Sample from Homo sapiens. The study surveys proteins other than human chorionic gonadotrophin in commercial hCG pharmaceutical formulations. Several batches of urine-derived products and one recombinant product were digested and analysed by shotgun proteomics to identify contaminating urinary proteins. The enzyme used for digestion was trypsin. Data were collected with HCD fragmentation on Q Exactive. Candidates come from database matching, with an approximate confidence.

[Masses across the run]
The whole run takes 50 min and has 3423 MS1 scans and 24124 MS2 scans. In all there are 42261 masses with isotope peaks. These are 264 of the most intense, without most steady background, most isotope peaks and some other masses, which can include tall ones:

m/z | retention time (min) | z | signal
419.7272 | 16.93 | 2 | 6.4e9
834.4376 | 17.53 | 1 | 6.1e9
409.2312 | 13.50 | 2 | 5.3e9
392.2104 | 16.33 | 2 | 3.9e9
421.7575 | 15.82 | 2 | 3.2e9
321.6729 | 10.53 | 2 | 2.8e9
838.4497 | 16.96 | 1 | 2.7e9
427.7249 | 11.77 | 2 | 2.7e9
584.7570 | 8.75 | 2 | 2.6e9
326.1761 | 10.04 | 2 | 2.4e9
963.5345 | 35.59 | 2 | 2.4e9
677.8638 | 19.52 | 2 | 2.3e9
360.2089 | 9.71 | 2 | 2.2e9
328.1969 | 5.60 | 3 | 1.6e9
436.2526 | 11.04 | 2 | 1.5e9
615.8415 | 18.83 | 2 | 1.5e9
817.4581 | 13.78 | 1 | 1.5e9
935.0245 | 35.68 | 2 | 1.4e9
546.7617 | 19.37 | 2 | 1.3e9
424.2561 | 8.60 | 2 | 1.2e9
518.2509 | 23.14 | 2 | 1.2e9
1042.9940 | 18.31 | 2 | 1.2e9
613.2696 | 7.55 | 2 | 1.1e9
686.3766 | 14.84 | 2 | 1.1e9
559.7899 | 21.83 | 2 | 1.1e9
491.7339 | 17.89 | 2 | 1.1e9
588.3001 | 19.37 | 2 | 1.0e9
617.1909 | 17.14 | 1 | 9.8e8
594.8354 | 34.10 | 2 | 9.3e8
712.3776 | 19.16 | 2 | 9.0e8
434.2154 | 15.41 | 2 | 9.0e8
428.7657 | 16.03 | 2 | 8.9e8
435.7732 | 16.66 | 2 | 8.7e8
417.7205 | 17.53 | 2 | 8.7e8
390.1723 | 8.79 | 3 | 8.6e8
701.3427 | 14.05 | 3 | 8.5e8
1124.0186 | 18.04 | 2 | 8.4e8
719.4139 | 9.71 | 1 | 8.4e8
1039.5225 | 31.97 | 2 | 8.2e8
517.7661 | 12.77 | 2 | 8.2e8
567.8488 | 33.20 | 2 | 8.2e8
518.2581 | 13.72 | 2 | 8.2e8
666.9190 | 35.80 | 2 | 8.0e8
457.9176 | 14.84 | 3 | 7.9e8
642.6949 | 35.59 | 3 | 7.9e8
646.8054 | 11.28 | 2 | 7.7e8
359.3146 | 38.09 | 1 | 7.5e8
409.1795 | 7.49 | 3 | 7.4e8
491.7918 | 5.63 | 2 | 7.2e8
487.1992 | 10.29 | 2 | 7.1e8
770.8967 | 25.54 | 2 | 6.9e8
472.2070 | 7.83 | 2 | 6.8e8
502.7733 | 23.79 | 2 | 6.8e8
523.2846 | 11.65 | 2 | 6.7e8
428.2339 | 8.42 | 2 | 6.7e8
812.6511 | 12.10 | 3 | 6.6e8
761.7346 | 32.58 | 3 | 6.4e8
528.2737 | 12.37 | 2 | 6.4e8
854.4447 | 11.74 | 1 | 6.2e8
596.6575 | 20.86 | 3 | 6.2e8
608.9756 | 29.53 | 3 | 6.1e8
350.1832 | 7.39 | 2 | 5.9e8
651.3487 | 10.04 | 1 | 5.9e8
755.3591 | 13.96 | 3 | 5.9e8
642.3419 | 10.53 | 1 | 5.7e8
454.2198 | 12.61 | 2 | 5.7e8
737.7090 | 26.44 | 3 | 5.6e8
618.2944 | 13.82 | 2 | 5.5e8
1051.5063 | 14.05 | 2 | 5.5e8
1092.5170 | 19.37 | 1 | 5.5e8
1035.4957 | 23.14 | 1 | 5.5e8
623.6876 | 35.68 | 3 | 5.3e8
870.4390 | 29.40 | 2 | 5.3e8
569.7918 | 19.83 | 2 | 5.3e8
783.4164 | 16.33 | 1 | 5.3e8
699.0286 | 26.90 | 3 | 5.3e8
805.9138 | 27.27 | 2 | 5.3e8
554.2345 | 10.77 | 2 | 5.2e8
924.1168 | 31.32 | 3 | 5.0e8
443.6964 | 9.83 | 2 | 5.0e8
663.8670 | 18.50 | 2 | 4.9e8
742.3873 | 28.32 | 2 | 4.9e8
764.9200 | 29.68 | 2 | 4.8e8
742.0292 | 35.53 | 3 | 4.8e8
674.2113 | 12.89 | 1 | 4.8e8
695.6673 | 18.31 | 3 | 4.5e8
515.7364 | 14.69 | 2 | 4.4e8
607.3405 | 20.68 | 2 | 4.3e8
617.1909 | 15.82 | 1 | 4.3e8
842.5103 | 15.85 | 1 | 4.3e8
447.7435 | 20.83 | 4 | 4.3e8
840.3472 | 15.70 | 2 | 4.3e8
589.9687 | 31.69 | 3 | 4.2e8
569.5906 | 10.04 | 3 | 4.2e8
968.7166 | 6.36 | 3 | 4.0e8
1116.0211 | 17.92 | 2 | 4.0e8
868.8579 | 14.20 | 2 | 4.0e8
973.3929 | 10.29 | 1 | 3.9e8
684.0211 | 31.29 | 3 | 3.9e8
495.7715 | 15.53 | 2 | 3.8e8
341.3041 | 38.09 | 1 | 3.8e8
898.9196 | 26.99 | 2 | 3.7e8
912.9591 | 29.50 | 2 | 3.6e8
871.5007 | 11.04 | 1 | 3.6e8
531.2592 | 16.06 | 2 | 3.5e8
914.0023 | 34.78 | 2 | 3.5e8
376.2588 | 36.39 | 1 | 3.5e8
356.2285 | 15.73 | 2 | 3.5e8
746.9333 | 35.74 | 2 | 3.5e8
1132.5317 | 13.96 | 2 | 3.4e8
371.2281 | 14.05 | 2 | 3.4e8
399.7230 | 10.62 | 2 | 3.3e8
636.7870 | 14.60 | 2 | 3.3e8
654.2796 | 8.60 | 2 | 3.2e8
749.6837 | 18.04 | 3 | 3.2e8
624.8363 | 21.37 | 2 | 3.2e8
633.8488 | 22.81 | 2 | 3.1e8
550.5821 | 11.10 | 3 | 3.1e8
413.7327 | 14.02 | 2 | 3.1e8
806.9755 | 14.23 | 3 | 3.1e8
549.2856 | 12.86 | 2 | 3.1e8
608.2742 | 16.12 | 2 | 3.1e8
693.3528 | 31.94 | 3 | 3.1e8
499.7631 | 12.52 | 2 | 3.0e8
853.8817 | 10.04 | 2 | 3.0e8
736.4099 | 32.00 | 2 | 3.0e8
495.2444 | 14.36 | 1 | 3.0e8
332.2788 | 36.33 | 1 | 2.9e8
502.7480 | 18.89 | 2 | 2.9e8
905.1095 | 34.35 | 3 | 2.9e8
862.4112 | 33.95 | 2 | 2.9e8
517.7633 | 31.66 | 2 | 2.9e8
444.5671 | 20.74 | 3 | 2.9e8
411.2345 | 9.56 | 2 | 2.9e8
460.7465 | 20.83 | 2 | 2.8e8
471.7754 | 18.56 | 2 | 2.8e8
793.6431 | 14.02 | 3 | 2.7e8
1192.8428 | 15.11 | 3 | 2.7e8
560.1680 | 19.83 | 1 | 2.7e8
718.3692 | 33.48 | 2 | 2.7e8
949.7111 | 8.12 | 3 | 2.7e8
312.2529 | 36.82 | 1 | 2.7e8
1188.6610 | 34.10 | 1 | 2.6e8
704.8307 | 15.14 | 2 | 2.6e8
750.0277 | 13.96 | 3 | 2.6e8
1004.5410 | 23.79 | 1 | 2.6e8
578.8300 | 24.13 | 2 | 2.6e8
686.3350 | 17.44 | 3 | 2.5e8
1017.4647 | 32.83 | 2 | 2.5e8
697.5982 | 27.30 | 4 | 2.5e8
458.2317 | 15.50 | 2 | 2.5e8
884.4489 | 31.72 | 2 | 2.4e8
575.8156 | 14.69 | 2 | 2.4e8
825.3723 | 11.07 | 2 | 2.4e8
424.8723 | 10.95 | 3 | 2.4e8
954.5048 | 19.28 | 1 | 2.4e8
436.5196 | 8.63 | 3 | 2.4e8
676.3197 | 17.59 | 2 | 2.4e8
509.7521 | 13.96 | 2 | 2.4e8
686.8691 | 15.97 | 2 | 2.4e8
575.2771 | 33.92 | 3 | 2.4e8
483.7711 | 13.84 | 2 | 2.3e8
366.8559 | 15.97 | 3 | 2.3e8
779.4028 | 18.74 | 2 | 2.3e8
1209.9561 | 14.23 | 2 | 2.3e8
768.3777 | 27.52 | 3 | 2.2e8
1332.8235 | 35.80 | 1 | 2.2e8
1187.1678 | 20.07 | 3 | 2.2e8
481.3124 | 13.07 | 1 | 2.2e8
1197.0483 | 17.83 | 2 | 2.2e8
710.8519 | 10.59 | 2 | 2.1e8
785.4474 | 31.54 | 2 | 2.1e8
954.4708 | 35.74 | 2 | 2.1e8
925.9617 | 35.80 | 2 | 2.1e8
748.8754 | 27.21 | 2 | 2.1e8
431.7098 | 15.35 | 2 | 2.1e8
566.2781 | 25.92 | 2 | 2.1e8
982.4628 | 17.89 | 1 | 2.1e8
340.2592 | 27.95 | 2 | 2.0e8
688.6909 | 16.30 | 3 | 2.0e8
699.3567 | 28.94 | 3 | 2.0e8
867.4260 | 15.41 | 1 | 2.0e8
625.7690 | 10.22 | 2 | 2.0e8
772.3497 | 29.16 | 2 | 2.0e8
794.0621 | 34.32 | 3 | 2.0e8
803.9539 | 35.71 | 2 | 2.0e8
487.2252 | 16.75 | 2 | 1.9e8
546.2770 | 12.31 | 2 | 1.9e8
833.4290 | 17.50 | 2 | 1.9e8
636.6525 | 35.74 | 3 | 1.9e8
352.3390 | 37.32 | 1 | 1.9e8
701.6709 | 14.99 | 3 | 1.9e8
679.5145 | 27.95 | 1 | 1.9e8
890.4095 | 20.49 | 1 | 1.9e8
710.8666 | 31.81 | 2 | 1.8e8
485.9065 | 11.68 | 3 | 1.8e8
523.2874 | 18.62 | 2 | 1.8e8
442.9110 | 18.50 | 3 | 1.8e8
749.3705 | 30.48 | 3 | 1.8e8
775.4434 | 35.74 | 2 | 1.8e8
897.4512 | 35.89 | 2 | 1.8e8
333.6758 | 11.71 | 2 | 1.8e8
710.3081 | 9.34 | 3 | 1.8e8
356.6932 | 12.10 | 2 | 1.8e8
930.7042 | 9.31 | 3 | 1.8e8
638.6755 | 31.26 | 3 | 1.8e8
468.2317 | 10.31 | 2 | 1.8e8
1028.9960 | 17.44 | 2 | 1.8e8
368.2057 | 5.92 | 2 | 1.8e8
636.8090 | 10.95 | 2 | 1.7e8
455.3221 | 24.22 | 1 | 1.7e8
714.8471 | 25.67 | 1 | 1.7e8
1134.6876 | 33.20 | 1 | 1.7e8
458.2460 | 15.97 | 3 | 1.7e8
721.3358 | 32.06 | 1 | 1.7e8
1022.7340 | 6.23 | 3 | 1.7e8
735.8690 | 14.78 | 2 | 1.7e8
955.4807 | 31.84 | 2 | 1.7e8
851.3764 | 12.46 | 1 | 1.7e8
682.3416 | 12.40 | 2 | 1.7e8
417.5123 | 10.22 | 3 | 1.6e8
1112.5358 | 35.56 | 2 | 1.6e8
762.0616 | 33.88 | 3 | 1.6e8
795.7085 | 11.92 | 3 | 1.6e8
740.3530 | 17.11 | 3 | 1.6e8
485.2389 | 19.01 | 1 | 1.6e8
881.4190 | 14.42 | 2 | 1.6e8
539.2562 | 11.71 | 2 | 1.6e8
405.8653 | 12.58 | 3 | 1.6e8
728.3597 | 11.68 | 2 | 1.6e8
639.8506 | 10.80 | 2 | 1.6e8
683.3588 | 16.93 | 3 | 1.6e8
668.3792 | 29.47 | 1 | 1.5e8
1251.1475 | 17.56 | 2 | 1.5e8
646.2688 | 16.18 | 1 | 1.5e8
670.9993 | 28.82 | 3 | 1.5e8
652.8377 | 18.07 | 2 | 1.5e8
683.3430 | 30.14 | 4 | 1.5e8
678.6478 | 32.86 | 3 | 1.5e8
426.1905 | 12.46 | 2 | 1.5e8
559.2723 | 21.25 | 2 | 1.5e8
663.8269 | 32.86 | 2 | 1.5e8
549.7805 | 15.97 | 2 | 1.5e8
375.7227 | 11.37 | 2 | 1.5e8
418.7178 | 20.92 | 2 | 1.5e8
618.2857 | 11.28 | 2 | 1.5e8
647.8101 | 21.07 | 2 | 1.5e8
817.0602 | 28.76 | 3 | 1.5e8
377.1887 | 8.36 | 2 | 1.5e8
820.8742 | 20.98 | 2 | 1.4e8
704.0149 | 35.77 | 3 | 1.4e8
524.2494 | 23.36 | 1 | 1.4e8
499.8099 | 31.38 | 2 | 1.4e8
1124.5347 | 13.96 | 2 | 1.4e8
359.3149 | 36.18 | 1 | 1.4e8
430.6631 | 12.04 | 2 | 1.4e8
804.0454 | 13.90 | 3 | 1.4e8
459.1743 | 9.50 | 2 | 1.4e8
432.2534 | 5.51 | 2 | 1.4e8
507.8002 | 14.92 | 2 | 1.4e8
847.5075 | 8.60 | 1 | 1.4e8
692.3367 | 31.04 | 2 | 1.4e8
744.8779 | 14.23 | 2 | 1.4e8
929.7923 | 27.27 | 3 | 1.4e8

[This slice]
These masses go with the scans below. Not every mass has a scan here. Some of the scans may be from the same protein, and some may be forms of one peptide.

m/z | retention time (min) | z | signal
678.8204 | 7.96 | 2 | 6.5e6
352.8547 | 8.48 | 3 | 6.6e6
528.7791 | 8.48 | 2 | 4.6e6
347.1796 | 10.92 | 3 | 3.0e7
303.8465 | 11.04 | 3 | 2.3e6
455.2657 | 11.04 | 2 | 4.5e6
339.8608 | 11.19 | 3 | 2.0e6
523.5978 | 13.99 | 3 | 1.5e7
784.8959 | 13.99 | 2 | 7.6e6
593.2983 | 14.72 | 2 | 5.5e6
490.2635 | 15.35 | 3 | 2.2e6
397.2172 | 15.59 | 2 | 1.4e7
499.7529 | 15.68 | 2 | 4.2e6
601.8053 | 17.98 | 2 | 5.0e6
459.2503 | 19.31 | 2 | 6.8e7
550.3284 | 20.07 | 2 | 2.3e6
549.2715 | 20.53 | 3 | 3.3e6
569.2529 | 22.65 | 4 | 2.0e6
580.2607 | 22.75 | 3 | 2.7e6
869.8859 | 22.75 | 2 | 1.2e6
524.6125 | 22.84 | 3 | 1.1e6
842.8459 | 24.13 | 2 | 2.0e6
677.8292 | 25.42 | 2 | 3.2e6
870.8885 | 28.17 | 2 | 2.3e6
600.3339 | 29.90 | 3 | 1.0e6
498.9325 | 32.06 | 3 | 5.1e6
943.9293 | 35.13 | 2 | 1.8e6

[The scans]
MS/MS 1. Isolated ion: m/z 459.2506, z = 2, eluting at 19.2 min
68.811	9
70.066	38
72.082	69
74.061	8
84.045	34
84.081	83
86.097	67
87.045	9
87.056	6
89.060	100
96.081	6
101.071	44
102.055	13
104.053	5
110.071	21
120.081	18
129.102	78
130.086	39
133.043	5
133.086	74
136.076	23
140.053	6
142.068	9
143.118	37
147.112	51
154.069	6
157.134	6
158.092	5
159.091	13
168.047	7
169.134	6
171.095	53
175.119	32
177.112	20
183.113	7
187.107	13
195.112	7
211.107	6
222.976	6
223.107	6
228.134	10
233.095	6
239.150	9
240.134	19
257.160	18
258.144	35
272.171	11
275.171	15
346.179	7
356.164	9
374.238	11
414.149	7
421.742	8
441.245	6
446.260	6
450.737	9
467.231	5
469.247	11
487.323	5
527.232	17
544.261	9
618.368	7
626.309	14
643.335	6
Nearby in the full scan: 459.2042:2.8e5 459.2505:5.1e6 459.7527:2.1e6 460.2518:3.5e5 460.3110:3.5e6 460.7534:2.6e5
Ions assigned: [(147.11, "y1"), (275.17, "y2"), (374.24, "y3"), (487.32, "y4"), (544.26, "b5"), (129.10, "y1-H2O"), (130.09, "y1-NH3"), (257.16, "y2-H2O"), (258.14, "y2-NH3"), (450.74, "p-NH3++"), (72.08, "imm(V)"), (84.05, "imm(Q-NH3)"), (84.08, "imm(K-NH3)"), (86.10, "imm(L/I)"), (101.07, "imm(Q)")]
Best candidate: DSDIIVQK, 85%; alternatively anything else, 15%
Protein: Dyslexia-associated protein KIAA0319-like protein (KIAA0319L, Q8IZA0)

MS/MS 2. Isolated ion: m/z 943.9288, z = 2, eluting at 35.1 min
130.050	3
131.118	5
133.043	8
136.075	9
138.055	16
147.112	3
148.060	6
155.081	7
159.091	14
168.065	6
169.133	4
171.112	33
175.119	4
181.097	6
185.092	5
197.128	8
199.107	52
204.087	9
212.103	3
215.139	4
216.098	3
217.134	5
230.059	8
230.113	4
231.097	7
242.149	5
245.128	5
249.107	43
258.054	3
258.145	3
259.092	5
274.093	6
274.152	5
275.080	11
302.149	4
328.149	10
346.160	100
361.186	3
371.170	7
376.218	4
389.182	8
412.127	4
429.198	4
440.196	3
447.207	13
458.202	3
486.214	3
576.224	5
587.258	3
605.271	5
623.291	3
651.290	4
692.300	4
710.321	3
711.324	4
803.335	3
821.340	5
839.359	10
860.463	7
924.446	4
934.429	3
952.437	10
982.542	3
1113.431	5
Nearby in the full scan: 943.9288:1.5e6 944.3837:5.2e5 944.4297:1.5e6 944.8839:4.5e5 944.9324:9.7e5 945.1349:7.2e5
Ions assigned: [(148.06, "y1"), (249.11, "y2"), (346.16, "y3"), (447.21, "y4"), (275.08, "b2"), (576.22, "b5"), (1113.43, "b10"), (130.05, "y1-H2O"), (231.10, "y2-H2O"), (328.15, "y3-H2O"), (429.20, "y4-H2O"), (258.05, "b2-NH3"), (412.13, "b4-NH3"), (133.04, "a1"), (302.15, "int(PGF)"), (389.18, "int(PGFS)")]
Best candidate: C(cam)NPGFSSFSEIITTPTE, 90%
Protein: Adhesion G protein-coupled receptor E5 (ADGRE5, P48960)

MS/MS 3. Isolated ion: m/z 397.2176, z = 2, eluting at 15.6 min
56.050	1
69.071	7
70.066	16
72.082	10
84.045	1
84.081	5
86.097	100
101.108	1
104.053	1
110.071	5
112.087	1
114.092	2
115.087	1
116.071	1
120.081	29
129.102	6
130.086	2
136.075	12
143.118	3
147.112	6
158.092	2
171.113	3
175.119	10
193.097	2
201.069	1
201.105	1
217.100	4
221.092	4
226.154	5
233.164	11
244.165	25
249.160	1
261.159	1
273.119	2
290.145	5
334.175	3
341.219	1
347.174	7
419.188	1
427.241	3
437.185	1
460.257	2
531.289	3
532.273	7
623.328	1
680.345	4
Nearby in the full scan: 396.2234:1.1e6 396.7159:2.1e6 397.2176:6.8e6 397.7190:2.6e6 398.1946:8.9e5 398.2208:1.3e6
Ions assigned: [(147.11, "y1"), (244.17, "y2"), (347.17, "y3"), (460.26, "y4"), (680.35, "y6"), (171.11, "b2"), (334.18, "b3"), (129.10, "y1-H2O"), (130.09, "y1-NH3"), (226.15, "y2-H2O"), (143.12, "a2"), (193.10, "int(GY-CO)"), (201.07, "int(CP)"), (217.10, "int(LC)"), (221.09, "int(GY)"), (437.19, "int(GYLC)"), (70.07, "imm(P)"), (84.08, "imm(K-NH3)"), (86.10, "imm(L/I)"), (101.11, "imm(K)"), (136.08, "imm(Y)")]
Best candidate: IGYLCPK, 99%
Protein: Serine protease inhibitor Kazal-type 5 (SPINK5, Q9NQ38)

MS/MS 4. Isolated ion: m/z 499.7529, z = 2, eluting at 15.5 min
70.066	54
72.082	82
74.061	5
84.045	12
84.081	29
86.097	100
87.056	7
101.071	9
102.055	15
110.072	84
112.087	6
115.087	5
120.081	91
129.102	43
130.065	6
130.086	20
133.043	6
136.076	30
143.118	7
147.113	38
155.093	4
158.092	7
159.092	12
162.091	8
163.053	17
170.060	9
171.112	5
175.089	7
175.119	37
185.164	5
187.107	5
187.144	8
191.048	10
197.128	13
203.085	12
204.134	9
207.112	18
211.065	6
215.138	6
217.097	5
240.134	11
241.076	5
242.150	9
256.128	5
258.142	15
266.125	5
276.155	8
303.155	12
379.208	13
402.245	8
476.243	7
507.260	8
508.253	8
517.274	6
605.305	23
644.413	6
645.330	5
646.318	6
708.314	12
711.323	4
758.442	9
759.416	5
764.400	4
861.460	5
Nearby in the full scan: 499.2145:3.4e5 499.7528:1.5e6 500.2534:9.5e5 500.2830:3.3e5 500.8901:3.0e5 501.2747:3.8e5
Ions assigned: [(147.11, "y1"), (507.26, "y5"), (764.40, "y8"), (129.10, "y1-H2O"), (130.09, "y1-NH3"), (217.10, "b2-H2O"), (207.11, "a2"), (72.08, "imm(V)"), (74.06, "imm(T)"), (84.08, "imm(K-NH3)"), (86.10, "imm(L/I)"), (120.08, "imm(F)")]
Best candidate: FSSGITGCVK, 55%; alternatively anything else, 45%
Protein: Basement membrane-specific heparan sulfate proteoglycan core protein (HSPG2, P98160), if the peptide is right

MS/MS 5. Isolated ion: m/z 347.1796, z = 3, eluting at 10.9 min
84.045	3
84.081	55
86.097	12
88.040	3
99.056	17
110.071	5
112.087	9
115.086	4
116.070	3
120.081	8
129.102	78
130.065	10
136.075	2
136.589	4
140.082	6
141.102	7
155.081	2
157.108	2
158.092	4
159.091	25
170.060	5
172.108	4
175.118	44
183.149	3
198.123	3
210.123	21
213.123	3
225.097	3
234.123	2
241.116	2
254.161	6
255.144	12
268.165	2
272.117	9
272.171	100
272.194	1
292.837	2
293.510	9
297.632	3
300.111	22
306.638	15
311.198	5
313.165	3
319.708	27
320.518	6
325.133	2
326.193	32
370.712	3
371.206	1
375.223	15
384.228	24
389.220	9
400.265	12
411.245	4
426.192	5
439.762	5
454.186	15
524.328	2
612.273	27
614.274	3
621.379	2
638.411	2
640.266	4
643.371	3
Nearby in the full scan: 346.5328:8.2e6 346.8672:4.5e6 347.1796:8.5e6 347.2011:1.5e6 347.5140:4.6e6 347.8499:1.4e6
Ions assigned: [(175.12, "y1"), (272.17, "y2"), (136.59, "y2++"), (400.27, "y3"), (643.37, "y5"), (370.71, "y6++"), (300.11, "b2"), (454.19, "b4"), (640.27, "b5"), (157.11, "y1-H2O"), (158.09, "y1-NH3"), (254.16, "y2-H2O"), (255.14, "y2-NH3"), (272.12, "a2"), (426.19, "a4"), (612.27, "a5"), (84.08, "imm(K-NH3)"), (112.09, "imm(R-NH3)"), (159.09, "imm(W)")]
Best candidate: C(pyrocam)RPGWKPR, 75%; alternatively anything else, 25%
Protein: Adhesion G protein-coupled receptor E5 (ADGRE5, P48960) (or a close relative), if the peptide is right

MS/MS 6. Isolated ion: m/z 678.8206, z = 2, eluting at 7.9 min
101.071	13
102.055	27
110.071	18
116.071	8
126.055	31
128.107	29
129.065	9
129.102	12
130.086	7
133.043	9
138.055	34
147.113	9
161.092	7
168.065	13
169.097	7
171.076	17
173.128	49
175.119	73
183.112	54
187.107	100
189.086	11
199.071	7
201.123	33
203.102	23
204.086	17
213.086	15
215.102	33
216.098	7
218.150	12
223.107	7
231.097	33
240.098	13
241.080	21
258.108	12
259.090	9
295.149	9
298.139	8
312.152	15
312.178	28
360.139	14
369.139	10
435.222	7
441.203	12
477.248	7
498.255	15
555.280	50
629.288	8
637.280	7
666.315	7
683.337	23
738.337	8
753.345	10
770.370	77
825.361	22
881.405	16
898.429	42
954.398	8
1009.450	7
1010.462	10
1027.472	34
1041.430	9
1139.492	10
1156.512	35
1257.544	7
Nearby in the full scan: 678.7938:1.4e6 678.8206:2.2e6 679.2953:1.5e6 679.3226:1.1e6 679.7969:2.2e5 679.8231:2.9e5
Ions assigned: [(175.12, "y1"), (312.18, "y2"), (498.26, "y3"), (555.28, "y4"), (683.34, "y5"), (770.37, "y6"), (898.43, "y7"), (1027.47, "y8"), (1156.51, "y9"), (629.29, "y10++"), (201.12, "b2"), (295.15, "y2-NH3"), (666.32, "y5-NH3"), (753.35, "y6-NH3"), (881.41, "y7-NH3"), (1009.45, "y8-H2O"), (1139.49, "y9-NH3"), (183.11, "b2-H2O"), (312.15, "b3-H2O"), (441.20, "b4-H2O"), (173.13, "a2"), (203.10, "int(TE-CO)"), (213.09, "int(TE-H2O)"), (216.10, "int(QS)"), (231.10, "int(TE)"), (240.10, "int(EQ-H2O)"), (241.08, "int(EE-H2O)"), (258.11, "int(EQ)"), (259.09, "int(EE)"), (360.14, "int(TEE)"), (101.07, "imm(Q)"), (102.06, "imm(E)"), (110.07, "imm(H)")]
Best candidate: VTEEQSQGWHR, 99%
Protein: T-cell antigen CD7 (CD7, P09564)

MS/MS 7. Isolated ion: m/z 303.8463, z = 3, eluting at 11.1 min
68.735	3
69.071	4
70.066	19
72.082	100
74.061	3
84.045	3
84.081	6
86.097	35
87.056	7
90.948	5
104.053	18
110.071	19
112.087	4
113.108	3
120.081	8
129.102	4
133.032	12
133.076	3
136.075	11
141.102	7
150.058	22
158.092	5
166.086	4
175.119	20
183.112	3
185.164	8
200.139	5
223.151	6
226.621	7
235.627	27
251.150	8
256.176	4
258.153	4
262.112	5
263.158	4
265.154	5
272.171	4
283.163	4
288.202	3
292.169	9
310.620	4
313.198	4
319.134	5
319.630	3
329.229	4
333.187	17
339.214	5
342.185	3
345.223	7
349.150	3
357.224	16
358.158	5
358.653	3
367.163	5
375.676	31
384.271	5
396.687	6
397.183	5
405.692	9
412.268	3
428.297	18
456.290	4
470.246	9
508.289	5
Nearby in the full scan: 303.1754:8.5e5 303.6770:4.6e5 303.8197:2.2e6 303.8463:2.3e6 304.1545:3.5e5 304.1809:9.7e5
Ions assigned: [(175.12, "y1"), (333.19, "y3"), (470.25, "y4"), (235.63, "y4++"), (292.17, "y5++"), (158.09, "y1-NH3"), (226.62, "y4-H2O++"), (283.16, "y5-H2O++"), (87.06, "a1"), (200.14, "a2"), (251.15, "int(LH)"), (72.08, "imm(V)"), (86.10, "imm(L/I)"), (110.07, "imm(H)"), (112.09, "imm(R-NH3)")]
Best candidate: NLVLHSAR, 90%
Protein: Basement membrane-specific heparan sulfate proteoglycan core protein (HSPG2, P98160)

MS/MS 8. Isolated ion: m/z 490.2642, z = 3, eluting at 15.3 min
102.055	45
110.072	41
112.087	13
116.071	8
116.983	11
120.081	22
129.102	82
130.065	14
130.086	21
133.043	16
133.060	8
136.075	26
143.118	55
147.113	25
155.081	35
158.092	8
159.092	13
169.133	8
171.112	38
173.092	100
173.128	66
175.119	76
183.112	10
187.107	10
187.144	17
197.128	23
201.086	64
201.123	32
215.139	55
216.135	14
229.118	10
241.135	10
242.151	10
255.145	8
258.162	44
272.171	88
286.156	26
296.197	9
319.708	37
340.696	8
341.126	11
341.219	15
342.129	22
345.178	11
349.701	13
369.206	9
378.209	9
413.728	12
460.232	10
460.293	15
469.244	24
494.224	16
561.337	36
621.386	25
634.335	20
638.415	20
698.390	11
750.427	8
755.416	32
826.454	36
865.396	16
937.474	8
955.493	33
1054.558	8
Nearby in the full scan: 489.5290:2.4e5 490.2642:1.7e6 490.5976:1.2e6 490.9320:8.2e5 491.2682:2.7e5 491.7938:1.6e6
Ions assigned: [(175.12, "y1"), (460.29, "y4"), (561.34, "y5"), (698.39, "y6"), (349.70, "y6++"), (755.42, "y7"), (378.21, "y7++"), (826.45, "y8"), (413.73, "y8++"), (955.49, "y9"), (1054.56, "y10"), (201.09, "b2"), (158.09, "y1-NH3"), (272.17, "y5-H2O++"), (340.70, "y6-H2O++"), (369.21, "y7-H2O++"), (937.47, "y9-H2O"), (469.24, "y9-H2O++"), (173.09, "a2"), (102.06, "imm(E)"), (110.07, "imm(H)"), (112.09, "imm(R-NH3)")]
Best candidate: AELTVEAGHTATLR, 99%
Protein: Basement membrane-specific heparan sulfate proteoglycan core protein (HSPG2, P98160)

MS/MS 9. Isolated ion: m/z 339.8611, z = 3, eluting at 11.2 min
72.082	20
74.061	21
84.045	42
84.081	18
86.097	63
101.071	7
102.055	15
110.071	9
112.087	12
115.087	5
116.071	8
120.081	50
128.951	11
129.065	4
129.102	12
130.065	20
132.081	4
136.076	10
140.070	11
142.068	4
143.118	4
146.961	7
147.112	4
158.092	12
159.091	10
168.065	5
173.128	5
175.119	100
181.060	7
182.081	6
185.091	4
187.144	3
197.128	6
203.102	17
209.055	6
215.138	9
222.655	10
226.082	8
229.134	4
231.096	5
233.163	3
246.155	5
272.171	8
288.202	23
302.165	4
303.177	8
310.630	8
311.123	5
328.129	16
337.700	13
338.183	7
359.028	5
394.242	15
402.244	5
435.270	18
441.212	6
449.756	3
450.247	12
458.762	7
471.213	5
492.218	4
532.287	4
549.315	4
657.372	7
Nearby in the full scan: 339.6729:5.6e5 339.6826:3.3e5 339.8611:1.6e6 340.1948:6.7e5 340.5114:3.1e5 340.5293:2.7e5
Ions assigned: [(175.12, "y1"), (288.20, "y2"), (222.66, "y3++"), (337.70, "y5++"), (158.09, "y1-NH3"), (657.37, "y5-NH3"), (74.06, "imm(T)"), (84.05, "imm(E-H2O)"), (86.10, "imm(L/I)"), (102.06, "imm(E)"), (112.09, "imm(R-NH3)")]
Best candidate: REGETRIR with an M+1 precursor, 75%; alternatively anything else, 25%
Protein: Serine protease inhibitor Kazal-type 5 (SPINK5, Q9NQ38), if the peptide is right

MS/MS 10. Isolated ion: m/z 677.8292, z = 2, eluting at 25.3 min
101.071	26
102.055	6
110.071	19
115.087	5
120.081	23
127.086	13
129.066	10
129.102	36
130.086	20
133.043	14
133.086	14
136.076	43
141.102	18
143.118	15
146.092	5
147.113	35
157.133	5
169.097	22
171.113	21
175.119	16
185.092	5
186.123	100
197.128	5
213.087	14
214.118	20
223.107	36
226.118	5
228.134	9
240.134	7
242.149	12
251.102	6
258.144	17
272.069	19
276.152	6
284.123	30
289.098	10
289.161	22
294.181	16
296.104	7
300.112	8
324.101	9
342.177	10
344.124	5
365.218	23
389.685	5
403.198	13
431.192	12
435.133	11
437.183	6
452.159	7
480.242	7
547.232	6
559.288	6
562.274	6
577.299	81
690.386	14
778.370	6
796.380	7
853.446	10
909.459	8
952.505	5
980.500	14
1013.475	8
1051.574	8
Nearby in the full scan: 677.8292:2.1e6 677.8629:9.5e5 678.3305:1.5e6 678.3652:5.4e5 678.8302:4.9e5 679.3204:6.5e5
Ions assigned: [(147.11, "y1"), (294.18, "y2"), (365.22, "y3"), (480.24, "y4"), (577.30, "y5"), (690.39, "y6"), (853.45, "y7"), (1013.48, "y8"), (214.12, "b2"), (342.18, "b3"), (129.10, "y1-H2O"), (130.09, "y1-NH3"), (559.29, "y5-H2O"), (186.12, "a2"), (185.09, "int(PD-CO)"), (213.09, "int(PD)"), (228.13, "int(VQ)"), (284.12, "int(PDA)"), (289.10, "int(QC(cam))"), (296.10, "int(C(cam)Y-CO)"), (324.10, "int(C(cam)Y)"), (431.19, "int(PDAF)"), (437.18, "int(C(cam)YL)"), (452.16, "int(QC(cam)Y)"), (101.07, "imm(Q)"), (120.08, "imm(F)"), (133.04, "imm(C(cam))"), (136.08, "imm(Y)")]
Best candidate: NVQC(cam)YLPDAFK, 99%
Protein: Adhesion G protein-coupled receptor L1 (ADGRL1, O94910)

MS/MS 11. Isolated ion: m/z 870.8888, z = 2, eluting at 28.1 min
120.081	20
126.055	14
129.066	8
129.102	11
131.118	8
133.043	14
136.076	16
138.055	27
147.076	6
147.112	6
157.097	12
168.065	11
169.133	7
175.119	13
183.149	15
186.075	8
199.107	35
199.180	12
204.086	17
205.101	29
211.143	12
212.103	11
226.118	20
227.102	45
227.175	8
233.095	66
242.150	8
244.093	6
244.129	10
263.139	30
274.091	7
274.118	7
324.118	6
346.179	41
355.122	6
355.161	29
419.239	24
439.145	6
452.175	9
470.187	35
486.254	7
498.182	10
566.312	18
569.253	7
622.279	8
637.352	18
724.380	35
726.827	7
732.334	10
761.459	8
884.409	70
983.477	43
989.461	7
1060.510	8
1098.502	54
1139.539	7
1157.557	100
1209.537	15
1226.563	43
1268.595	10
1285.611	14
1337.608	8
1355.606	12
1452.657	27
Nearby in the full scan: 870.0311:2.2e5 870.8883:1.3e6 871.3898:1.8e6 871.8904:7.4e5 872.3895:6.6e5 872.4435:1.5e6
Ions assigned: [(263.14, "y2"), (419.24, "y3"), (566.31, "y4"), (637.35, "y5"), (724.38, "y6"), (884.41, "y7"), (983.48, "y8"), (1098.50, "y9"), (1226.56, "y10"), (1355.61, "y11"), (1452.66, "y12"), (726.83, "y12++"), (1209.54, "y10-NH3"), (1337.61, "y11-H2O"), (498.18, "b5-NH3"), (147.08, "a2"), (355.16, "int(PEQ)"), (470.19, "int(PEQD)"), (569.25, "int(PEQDV)"), (120.08, "imm(F)"), (133.04, "imm(C(cam))")]
Best candidate: SSNPEQDVC(cam)SAFRPF, 99%
Protein: Serine protease inhibitor Kazal-type 5 (SPINK5, Q9NQ38)

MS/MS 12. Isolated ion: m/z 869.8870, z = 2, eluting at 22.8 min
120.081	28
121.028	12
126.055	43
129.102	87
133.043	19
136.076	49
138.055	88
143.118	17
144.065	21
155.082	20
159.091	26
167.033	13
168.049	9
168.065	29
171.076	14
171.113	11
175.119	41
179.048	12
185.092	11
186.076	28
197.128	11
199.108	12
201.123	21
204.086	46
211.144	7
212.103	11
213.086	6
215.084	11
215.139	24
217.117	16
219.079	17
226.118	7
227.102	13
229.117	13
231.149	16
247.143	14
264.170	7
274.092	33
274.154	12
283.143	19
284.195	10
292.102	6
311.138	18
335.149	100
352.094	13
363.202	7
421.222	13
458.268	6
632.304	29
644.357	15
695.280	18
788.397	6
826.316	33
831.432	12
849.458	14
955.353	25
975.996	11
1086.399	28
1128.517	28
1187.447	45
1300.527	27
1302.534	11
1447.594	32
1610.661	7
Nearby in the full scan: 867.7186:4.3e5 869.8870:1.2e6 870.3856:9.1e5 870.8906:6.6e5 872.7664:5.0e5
Ions assigned: [(175.12, "y1"), (335.15, "y2"), (695.28, "y6"), (826.32, "y7"), (955.35, "y8"), (1086.40, "y9"), (1187.45, "y10"), (1300.53, "y11"), (1447.59, "y12"), (1610.66, "y13"), (274.15, "b2-H2O"), (421.22, "b3-H2O"), (264.17, "a2"), (120.08, "imm(F)"), (133.04, "imm(C(cam))"), (136.08, "imm(Y)")]
Best candidate: KYFLTMEMGSTDC(cam)R, 99%
Protein: Cystatin-M (CST6, Q15828)

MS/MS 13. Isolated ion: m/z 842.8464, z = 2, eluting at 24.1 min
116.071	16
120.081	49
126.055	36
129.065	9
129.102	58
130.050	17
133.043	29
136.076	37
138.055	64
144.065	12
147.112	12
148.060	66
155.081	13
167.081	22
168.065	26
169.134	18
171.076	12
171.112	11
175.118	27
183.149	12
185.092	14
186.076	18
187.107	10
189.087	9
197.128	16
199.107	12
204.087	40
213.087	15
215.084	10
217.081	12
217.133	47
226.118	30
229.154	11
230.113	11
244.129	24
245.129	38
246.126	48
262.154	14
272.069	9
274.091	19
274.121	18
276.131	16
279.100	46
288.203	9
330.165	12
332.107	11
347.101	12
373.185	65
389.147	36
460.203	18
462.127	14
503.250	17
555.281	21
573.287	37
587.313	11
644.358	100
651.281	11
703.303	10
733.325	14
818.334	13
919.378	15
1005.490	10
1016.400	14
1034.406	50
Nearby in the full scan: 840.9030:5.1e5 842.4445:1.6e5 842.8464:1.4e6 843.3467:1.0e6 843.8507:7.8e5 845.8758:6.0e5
Ions assigned: [(148.06, "y1"), (279.10, "y2"), (651.28, "y5"), (217.08, "b2"), (332.11, "b3"), (460.20, "b4"), (573.29, "b5"), (919.38, "b8"), (1034.41, "b9"), (130.05, "y1-H2O"), (389.15, "y3-H2O"), (555.28, "b5-H2O"), (1016.40, "b9-H2O"), (189.09, "a2"), (347.10, "int(C(cam)DA)"), (373.19, "int(PFQ)"), (462.13, "int(C(cam)DAD)"), (120.08, "imm(F)"), (133.04, "imm(C(cam))")]
Best candidate: TDDKIC(cam)DADPFQME, 99%
Protein: Adhesion G protein-coupled receptor L1 (ADGRL1, O94910) (or a close relative)

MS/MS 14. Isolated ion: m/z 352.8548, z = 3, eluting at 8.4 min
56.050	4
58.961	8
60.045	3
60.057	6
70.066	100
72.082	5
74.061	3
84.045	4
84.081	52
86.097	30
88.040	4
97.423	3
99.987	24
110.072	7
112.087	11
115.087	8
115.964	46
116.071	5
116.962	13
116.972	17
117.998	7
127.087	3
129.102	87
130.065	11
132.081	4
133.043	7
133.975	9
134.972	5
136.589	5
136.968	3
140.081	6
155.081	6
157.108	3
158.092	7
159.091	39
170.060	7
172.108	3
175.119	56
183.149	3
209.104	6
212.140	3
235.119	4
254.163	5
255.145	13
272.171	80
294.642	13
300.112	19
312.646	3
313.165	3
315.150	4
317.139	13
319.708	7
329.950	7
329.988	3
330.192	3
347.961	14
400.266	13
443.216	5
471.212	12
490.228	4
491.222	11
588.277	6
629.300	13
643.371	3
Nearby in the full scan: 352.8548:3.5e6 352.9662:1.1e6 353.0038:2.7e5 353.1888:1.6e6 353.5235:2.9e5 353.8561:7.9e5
Ions assigned: [(175.12, "y1"), (272.17, "y2"), (136.59, "y2++"), (400.27, "y3"), (643.37, "y5"), (317.14, "b2"), (471.21, "b4"), (157.11, "y1-H2O"), (158.09, "y1-NH3"), (254.16, "y2-H2O"), (255.15, "y2-NH3"), (300.11, "b2-NH3"), (133.04, "a1"), (443.22, "a4"), (127.09, "int(PG-CO)"), (155.08, "int(PG)"), (70.07, "imm(P)"), (84.08, "imm(K-NH3)"), (112.09, "imm(R-NH3)"), (159.09, "imm(W)")]
Best candidate: C(cam)RPGWKPR, 99%
Protein: Adhesion G protein-coupled receptor E5 (ADGRE5, P48960) (or a close relative)

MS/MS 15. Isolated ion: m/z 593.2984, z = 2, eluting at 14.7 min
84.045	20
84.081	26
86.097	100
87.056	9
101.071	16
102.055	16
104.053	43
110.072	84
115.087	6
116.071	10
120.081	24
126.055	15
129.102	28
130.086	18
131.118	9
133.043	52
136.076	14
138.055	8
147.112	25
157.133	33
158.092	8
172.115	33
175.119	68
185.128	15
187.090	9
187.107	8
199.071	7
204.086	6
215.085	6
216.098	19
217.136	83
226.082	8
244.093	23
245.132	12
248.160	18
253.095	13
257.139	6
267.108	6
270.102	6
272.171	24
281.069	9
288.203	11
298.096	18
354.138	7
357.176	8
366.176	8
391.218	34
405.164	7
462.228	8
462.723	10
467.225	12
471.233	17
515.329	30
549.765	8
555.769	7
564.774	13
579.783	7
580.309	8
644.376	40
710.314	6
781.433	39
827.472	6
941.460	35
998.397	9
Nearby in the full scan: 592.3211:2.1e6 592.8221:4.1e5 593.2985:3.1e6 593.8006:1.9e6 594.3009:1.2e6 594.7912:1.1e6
Ions assigned: [(175.12, "y1"), (288.20, "y2"), (515.33, "y4"), (644.38, "y5"), (781.43, "y6"), (391.22, "y6++"), (941.46, "y7"), (471.23, "y7++"), (245.13, "b2"), (405.16, "b3"), (158.09, "y1-NH3"), (462.23, "y7-H2O++"), (462.72, "y7-NH3++"), (217.14, "a2"), (216.10, "int(EN-CO)"), (226.08, "int(EN-H2O)"), (244.09, "int(EN)"), (267.11, "int(HE)"), (270.10, "int(C(cam)H-CO)"), (298.10, "int(C(cam)H)"), (357.18, "int(ENL)"), (84.05, "imm(E-H2O)"), (86.10, "imm(L/I)"), (87.06, "imm(N)"), (102.06, "imm(E)"), (104.05, "imm(M)"), (110.07, "imm(H)"), (133.04, "imm(C(cam))")]
Best candidate: MLC(cam)HENLIR, 99%
Protein: Serine protease inhibitor Kazal-type 5 (SPINK5, Q9NQ38)

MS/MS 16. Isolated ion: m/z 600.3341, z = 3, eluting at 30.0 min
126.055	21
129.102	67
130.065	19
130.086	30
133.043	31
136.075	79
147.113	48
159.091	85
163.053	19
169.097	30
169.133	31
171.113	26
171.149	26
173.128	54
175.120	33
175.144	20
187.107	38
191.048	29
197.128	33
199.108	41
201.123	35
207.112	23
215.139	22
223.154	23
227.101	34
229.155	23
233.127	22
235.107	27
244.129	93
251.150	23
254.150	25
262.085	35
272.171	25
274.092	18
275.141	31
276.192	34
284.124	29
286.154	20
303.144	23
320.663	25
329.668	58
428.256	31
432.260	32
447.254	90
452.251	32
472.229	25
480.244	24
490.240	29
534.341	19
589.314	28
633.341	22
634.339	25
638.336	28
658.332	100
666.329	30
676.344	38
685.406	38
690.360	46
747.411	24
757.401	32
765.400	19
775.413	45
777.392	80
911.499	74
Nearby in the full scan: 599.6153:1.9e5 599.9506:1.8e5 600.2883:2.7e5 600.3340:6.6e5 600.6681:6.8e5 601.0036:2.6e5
Ions assigned: [(147.11, "y1"), (432.26, "y3"), (685.41, "y6"), (911.50, "y8"), (490.24, "b5"), (589.31, "b6"), (676.34, "b7"), (775.41, "b8"), (129.10, "y1-H2O"), (130.09, "y1-NH3"), (229.16, "y2-NH3"), (447.25, "y8-H2O++"), (472.23, "b5-H2O"), (286.15, "b6-H2O++"), (658.33, "b7-H2O"), (329.67, "b7-H2O++"), (757.40, "b8-H2O"), (747.41, "a8"), (254.15, "int(GPV)"), (284.12, "int(PEG)"), (480.24, "int(PEGPV)"), (666.33, "int(PEGPVW)"), (159.09, "imm(W)")]
Best candidate: HGPPTVSVLPEGPVWVK, 99%
Protein: Basement membrane-specific heparan sulfate proteoglycan core protein (HSPG2, P98160)

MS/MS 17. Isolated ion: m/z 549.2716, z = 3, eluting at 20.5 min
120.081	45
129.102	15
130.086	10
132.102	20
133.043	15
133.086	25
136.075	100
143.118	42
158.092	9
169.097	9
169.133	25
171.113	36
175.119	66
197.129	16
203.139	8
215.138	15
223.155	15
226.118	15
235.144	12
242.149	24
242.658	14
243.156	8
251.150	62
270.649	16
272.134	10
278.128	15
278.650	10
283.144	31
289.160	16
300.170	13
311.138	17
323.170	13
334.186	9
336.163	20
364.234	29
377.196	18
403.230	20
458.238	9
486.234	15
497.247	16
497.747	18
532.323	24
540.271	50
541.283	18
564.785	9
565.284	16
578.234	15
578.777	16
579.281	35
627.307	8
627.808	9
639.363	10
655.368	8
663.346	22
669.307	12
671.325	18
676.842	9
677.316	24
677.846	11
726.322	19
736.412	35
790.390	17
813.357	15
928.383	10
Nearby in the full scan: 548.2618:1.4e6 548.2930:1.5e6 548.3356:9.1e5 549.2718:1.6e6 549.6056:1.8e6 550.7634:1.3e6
Ions assigned: [(175.12, "y1"), (278.13, "y2"), (377.20, "y3"), (669.31, "y5"), (726.32, "y6"), (813.36, "y7"), (928.38, "y8"), (251.15, "b2"), (364.23, "b3"), (158.09, "y1-NH3"), (532.32, "b5-H2O"), (223.16, "a2"), (136.08, "imm(Y)")]
Best candidate: LHLVSPADSGEYVCR, 99%
Protein: Basement membrane-specific heparan sulfate proteoglycan core protein (HSPG2, P98160)

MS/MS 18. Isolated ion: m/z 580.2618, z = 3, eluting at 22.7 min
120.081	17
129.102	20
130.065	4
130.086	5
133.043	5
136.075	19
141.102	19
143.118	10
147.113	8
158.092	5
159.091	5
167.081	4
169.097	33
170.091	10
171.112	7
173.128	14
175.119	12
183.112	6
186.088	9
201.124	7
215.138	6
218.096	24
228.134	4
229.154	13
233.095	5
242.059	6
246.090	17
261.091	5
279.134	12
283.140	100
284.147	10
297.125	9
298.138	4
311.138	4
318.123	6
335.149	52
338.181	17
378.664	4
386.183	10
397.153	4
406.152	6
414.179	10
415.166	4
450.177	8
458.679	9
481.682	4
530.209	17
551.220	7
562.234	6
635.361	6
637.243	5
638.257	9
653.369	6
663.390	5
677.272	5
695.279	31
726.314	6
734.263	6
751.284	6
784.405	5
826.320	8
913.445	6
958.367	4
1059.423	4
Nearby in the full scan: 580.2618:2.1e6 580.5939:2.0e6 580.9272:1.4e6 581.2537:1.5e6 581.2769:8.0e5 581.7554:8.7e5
The same neutral mass as scan 12, at another charge and at about the same time. Shared peaks include that scan's y1, y2, y6 and y7.
Ions assigned: [(175.12, "y1"), (335.15, "y2"), (450.18, "y3"), (551.22, "y4"), (638.26, "y5"), (695.28, "y6"), (826.32, "y7"), (653.37, "b5"), (784.41, "b6"), (913.45, "b7"), (158.09, "y1-NH3"), (318.12, "y2-NH3"), (677.27, "y6-H2O"), (635.36, "b5-H2O"), (120.08, "imm(F)"), (133.04, "imm(C(cam))"), (136.08, "imm(Y)")]
Best candidate: KYFLTMEMGSTDC(cam)R, 99%
Protein: Cystatin-M (CST6, Q15828)

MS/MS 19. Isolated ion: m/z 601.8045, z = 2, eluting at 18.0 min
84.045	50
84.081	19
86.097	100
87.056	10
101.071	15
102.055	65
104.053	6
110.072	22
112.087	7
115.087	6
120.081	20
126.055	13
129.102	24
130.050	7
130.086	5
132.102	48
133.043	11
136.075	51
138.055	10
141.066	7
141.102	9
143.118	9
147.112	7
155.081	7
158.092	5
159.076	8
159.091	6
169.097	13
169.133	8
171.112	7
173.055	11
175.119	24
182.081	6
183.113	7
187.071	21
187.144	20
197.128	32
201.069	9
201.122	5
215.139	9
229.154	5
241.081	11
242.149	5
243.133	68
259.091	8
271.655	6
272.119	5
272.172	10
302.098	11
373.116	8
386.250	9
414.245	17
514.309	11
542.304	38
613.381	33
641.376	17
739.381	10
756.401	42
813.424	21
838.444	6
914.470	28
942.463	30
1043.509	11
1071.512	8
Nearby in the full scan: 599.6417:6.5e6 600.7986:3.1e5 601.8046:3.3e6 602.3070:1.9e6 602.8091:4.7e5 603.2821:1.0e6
Ions assigned: [(132.10, "y1"), (414.25, "b4"), (542.30, "b5"), (271.66, "b5++"), (641.38, "b6"), (756.40, "b7"), (813.42, "b8"), (942.46, "b9"), (1071.51, "b10"), (243.13, "y2-H2O"), (739.38, "b7-NH3"), (386.25, "a4"), (514.31, "a5"), (613.38, "a6"), (914.47, "a9"), (1043.51, "a10"), (302.10, "int(DGE)"), (84.05, "imm(E-H2O)"), (86.10, "imm(L/I)"), (101.07, "imm(Q)"), (102.06, "imm(E)"), (112.09, "imm(R-NH3)")]
Best candidate: RGSIQVDGEEL, 99%
Protein: Basement membrane-specific heparan sulfate proteoglycan core protein (HSPG2, P98160)

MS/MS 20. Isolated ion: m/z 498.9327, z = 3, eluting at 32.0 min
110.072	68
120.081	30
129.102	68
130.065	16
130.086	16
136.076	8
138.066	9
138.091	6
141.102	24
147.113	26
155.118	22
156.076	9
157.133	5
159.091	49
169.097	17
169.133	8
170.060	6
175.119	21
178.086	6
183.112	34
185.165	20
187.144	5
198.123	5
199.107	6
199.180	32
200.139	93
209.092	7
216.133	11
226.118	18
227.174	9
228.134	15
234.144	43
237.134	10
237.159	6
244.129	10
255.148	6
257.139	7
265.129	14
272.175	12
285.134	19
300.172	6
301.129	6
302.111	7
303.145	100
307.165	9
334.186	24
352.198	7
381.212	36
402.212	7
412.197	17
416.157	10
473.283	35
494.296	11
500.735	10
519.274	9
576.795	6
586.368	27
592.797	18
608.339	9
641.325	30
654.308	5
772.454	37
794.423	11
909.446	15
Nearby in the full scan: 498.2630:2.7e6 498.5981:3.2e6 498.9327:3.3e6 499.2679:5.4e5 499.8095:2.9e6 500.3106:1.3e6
Ions assigned: nothing assigned
Best candidate: unknown

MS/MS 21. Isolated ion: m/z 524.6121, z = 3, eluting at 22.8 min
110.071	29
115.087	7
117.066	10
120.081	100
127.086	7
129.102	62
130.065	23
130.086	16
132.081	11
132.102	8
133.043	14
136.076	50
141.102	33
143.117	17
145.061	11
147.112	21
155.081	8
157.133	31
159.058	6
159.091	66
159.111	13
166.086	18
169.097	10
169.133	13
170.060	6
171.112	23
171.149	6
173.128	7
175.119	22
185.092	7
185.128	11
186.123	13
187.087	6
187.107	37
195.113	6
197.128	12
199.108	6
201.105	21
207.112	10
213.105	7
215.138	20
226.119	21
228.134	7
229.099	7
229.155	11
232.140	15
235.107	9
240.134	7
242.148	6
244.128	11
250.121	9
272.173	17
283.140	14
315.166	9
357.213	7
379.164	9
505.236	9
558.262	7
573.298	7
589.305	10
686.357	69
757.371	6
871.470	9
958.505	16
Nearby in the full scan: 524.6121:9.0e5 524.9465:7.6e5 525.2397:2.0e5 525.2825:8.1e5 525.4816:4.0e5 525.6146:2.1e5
Ions assigned: [(147.11, "y1"), (379.16, "y3"), (589.31, "y5"), (686.36, "y6"), (871.47, "y8"), (958.51, "y9"), (145.06, "b2"), (244.13, "b3"), (315.17, "b4"), (129.10, "y1-H2O"), (130.09, "y1-NH3"), (226.12, "b3-H2O"), (117.07, "a2"), (159.09, "imm(W)")]
Best candidate: GSVAIWSGKPPICEK, 99%
Protein: Membrane cofactor protein (CD46, P15529)

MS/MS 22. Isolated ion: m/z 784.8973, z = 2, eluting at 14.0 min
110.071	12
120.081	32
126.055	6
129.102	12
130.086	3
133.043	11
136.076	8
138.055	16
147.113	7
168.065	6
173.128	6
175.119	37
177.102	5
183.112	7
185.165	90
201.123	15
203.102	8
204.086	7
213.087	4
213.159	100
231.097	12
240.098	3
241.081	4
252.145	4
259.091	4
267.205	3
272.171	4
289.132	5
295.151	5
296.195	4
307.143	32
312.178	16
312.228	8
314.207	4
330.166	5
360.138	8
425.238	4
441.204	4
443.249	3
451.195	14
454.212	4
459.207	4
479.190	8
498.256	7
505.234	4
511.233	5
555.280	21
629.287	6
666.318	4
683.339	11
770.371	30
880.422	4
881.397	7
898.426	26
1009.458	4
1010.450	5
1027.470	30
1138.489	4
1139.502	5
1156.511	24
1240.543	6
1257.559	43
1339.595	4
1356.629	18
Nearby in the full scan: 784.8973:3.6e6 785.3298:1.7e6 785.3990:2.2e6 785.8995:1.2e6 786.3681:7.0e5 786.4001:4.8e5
Compared with scan 6, the neutral mass is about 212.15 Da heavier. Shared peaks include that scan's y3, y4, y5, y6, y7, y8, y9 and y10++.
Ions assigned: [(175.12, "y1"), (312.18, "y2"), (498.26, "y3"), (555.28, "y4"), (683.34, "y5"), (770.37, "y6"), (898.43, "y7"), (1027.47, "y8"), (1156.51, "y9"), (1257.56, "y10"), (629.29, "y10++"), (1356.63, "y11"), (213.16, "b2"), (312.23, "b3"), (295.15, "y2-NH3"), (880.42, "y7-H2O"), (881.40, "y7-NH3"), (441.20, "y7-NH3++"), (1009.46, "y8-H2O"), (1010.45, "y8-NH3"), (505.23, "y8-H2O++"), (1240.54, "y10-NH3"), (1339.60, "y11-NH3"), (185.17, "a2"), (173.13, "int(VT-CO)"), (183.11, "int(VT-H2O)"), (201.12, "int(VT)"), (203.10, "int(TE-CO)"), (213.09, "int(TE-H2O)"), (231.10, "int(TE)"), (241.08, "int(EE-H2O)"), (259.09, "int(EE)"), (296.20, "int(LVT-H2O)"), (314.21, "int(LVT)"), (330.17, "int(VTE)"), (360.14, "int(TEE)"), (443.25, "int(LVTE)"), (459.21, "int(VTEE)"), (110.07, "imm(H)")]
Best candidate: VLVTEEQSQGWHR, 99%
Protein: T-cell antigen CD7 (CD7, P09564)

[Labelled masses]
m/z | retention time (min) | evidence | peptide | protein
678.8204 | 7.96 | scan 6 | VTEEQSQGWHR | CD7
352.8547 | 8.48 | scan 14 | C(cam)RPGWKPR | ADGRE5 (or a close relative)
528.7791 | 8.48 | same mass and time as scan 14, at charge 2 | C(cam)RPGWKPR | ADGRE5 (or a close relative)
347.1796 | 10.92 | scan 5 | C(pyrocam)RPGWKPR (uncertain) | ADGRE5 (or a close relative), if the peptide is right
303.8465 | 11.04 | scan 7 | NLVLHSAR | HSPG2
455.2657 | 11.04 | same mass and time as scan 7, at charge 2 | NLVLHSAR | HSPG2
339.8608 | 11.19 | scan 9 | REGETRIR with an M+1 precursor (uncertain) | SPINK5, if the peptide is right
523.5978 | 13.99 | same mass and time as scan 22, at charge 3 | VLVTEEQSQGWHR | CD7
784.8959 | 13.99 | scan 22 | VLVTEEQSQGWHR | CD7
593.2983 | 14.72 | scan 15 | MLC(cam)HENLIR | SPINK5
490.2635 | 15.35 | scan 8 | AELTVEAGHTATLR | HSPG2
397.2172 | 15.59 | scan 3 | IGYLCPK | SPINK5
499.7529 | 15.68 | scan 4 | FSSGITGCVK (uncertain) | HSPG2, if the peptide is right
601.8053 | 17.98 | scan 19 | RGSIQVDGEEL | HSPG2
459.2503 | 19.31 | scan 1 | DSDIIVQK | KIAA0319L
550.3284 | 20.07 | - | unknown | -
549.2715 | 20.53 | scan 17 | LHLVSPADSGEYVCR | HSPG2
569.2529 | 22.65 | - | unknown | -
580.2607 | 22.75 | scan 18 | KYFLTMEMGSTDC(cam)R | CST6
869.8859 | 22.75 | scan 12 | KYFLTMEMGSTDC(cam)R | CST6
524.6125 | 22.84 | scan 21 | GSVAIWSGKPPICEK | CD46
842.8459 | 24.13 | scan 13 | TDDKIC(cam)DADPFQME | ADGRL1 (or a close relative)
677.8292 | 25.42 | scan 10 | NVQC(cam)YLPDAFK | ADGRL1
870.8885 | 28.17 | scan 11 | SSNPEQDVC(cam)SAFRPF | SPINK5
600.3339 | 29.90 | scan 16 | HGPPTVSVLPEGPVWVK | HSPG2
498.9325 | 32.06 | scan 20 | unknown | -
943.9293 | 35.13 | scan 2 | C(cam)NPGFSSFSEIITTPTE | ADGRE5

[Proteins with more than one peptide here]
- Scans 2 and 14: 2 peptides of Adhesion G protein-coupled receptor E5 (ADGRE5, P48960). These scans cover residues 44-60 and 237-244 of its 835 residues. 1 of the peptides could also come from a close relative. Scan 5 may belong here too.
- Scans 3, 11 and 15: 3 peptides of Serine protease inhibitor Kazal-type 5 (SPINK5, Q9NQ38). These scans cover residues 153-167, 1002-1008 and 1026-1034 of its 1064 residues. Scan 9 may belong here too.
- Scans 6 and 22: 2 peptides of T-cell antigen CD7 (CD7, P09564). These scans cover residues 129-141 of its 240 residues.
- Scans 7, 8, 16, 17 and 19: 5 peptides of Basement membrane-specific heparan sulfate proteoglycan core protein (HSPG2, P98160). These scans cover residues 2978-2992, 3109-3125, 3219-3232, 4304-4314 and 4358-4365 of its 4391 residues. Scan 4 may belong here too.
- Scans 10 and 13: 2 peptides of Adhesion G protein-coupled receptor L1 (ADGRL1, O94910). These scans cover residues 66-90 of its 1474 residues. 1 of the peptides could also come from a close relative.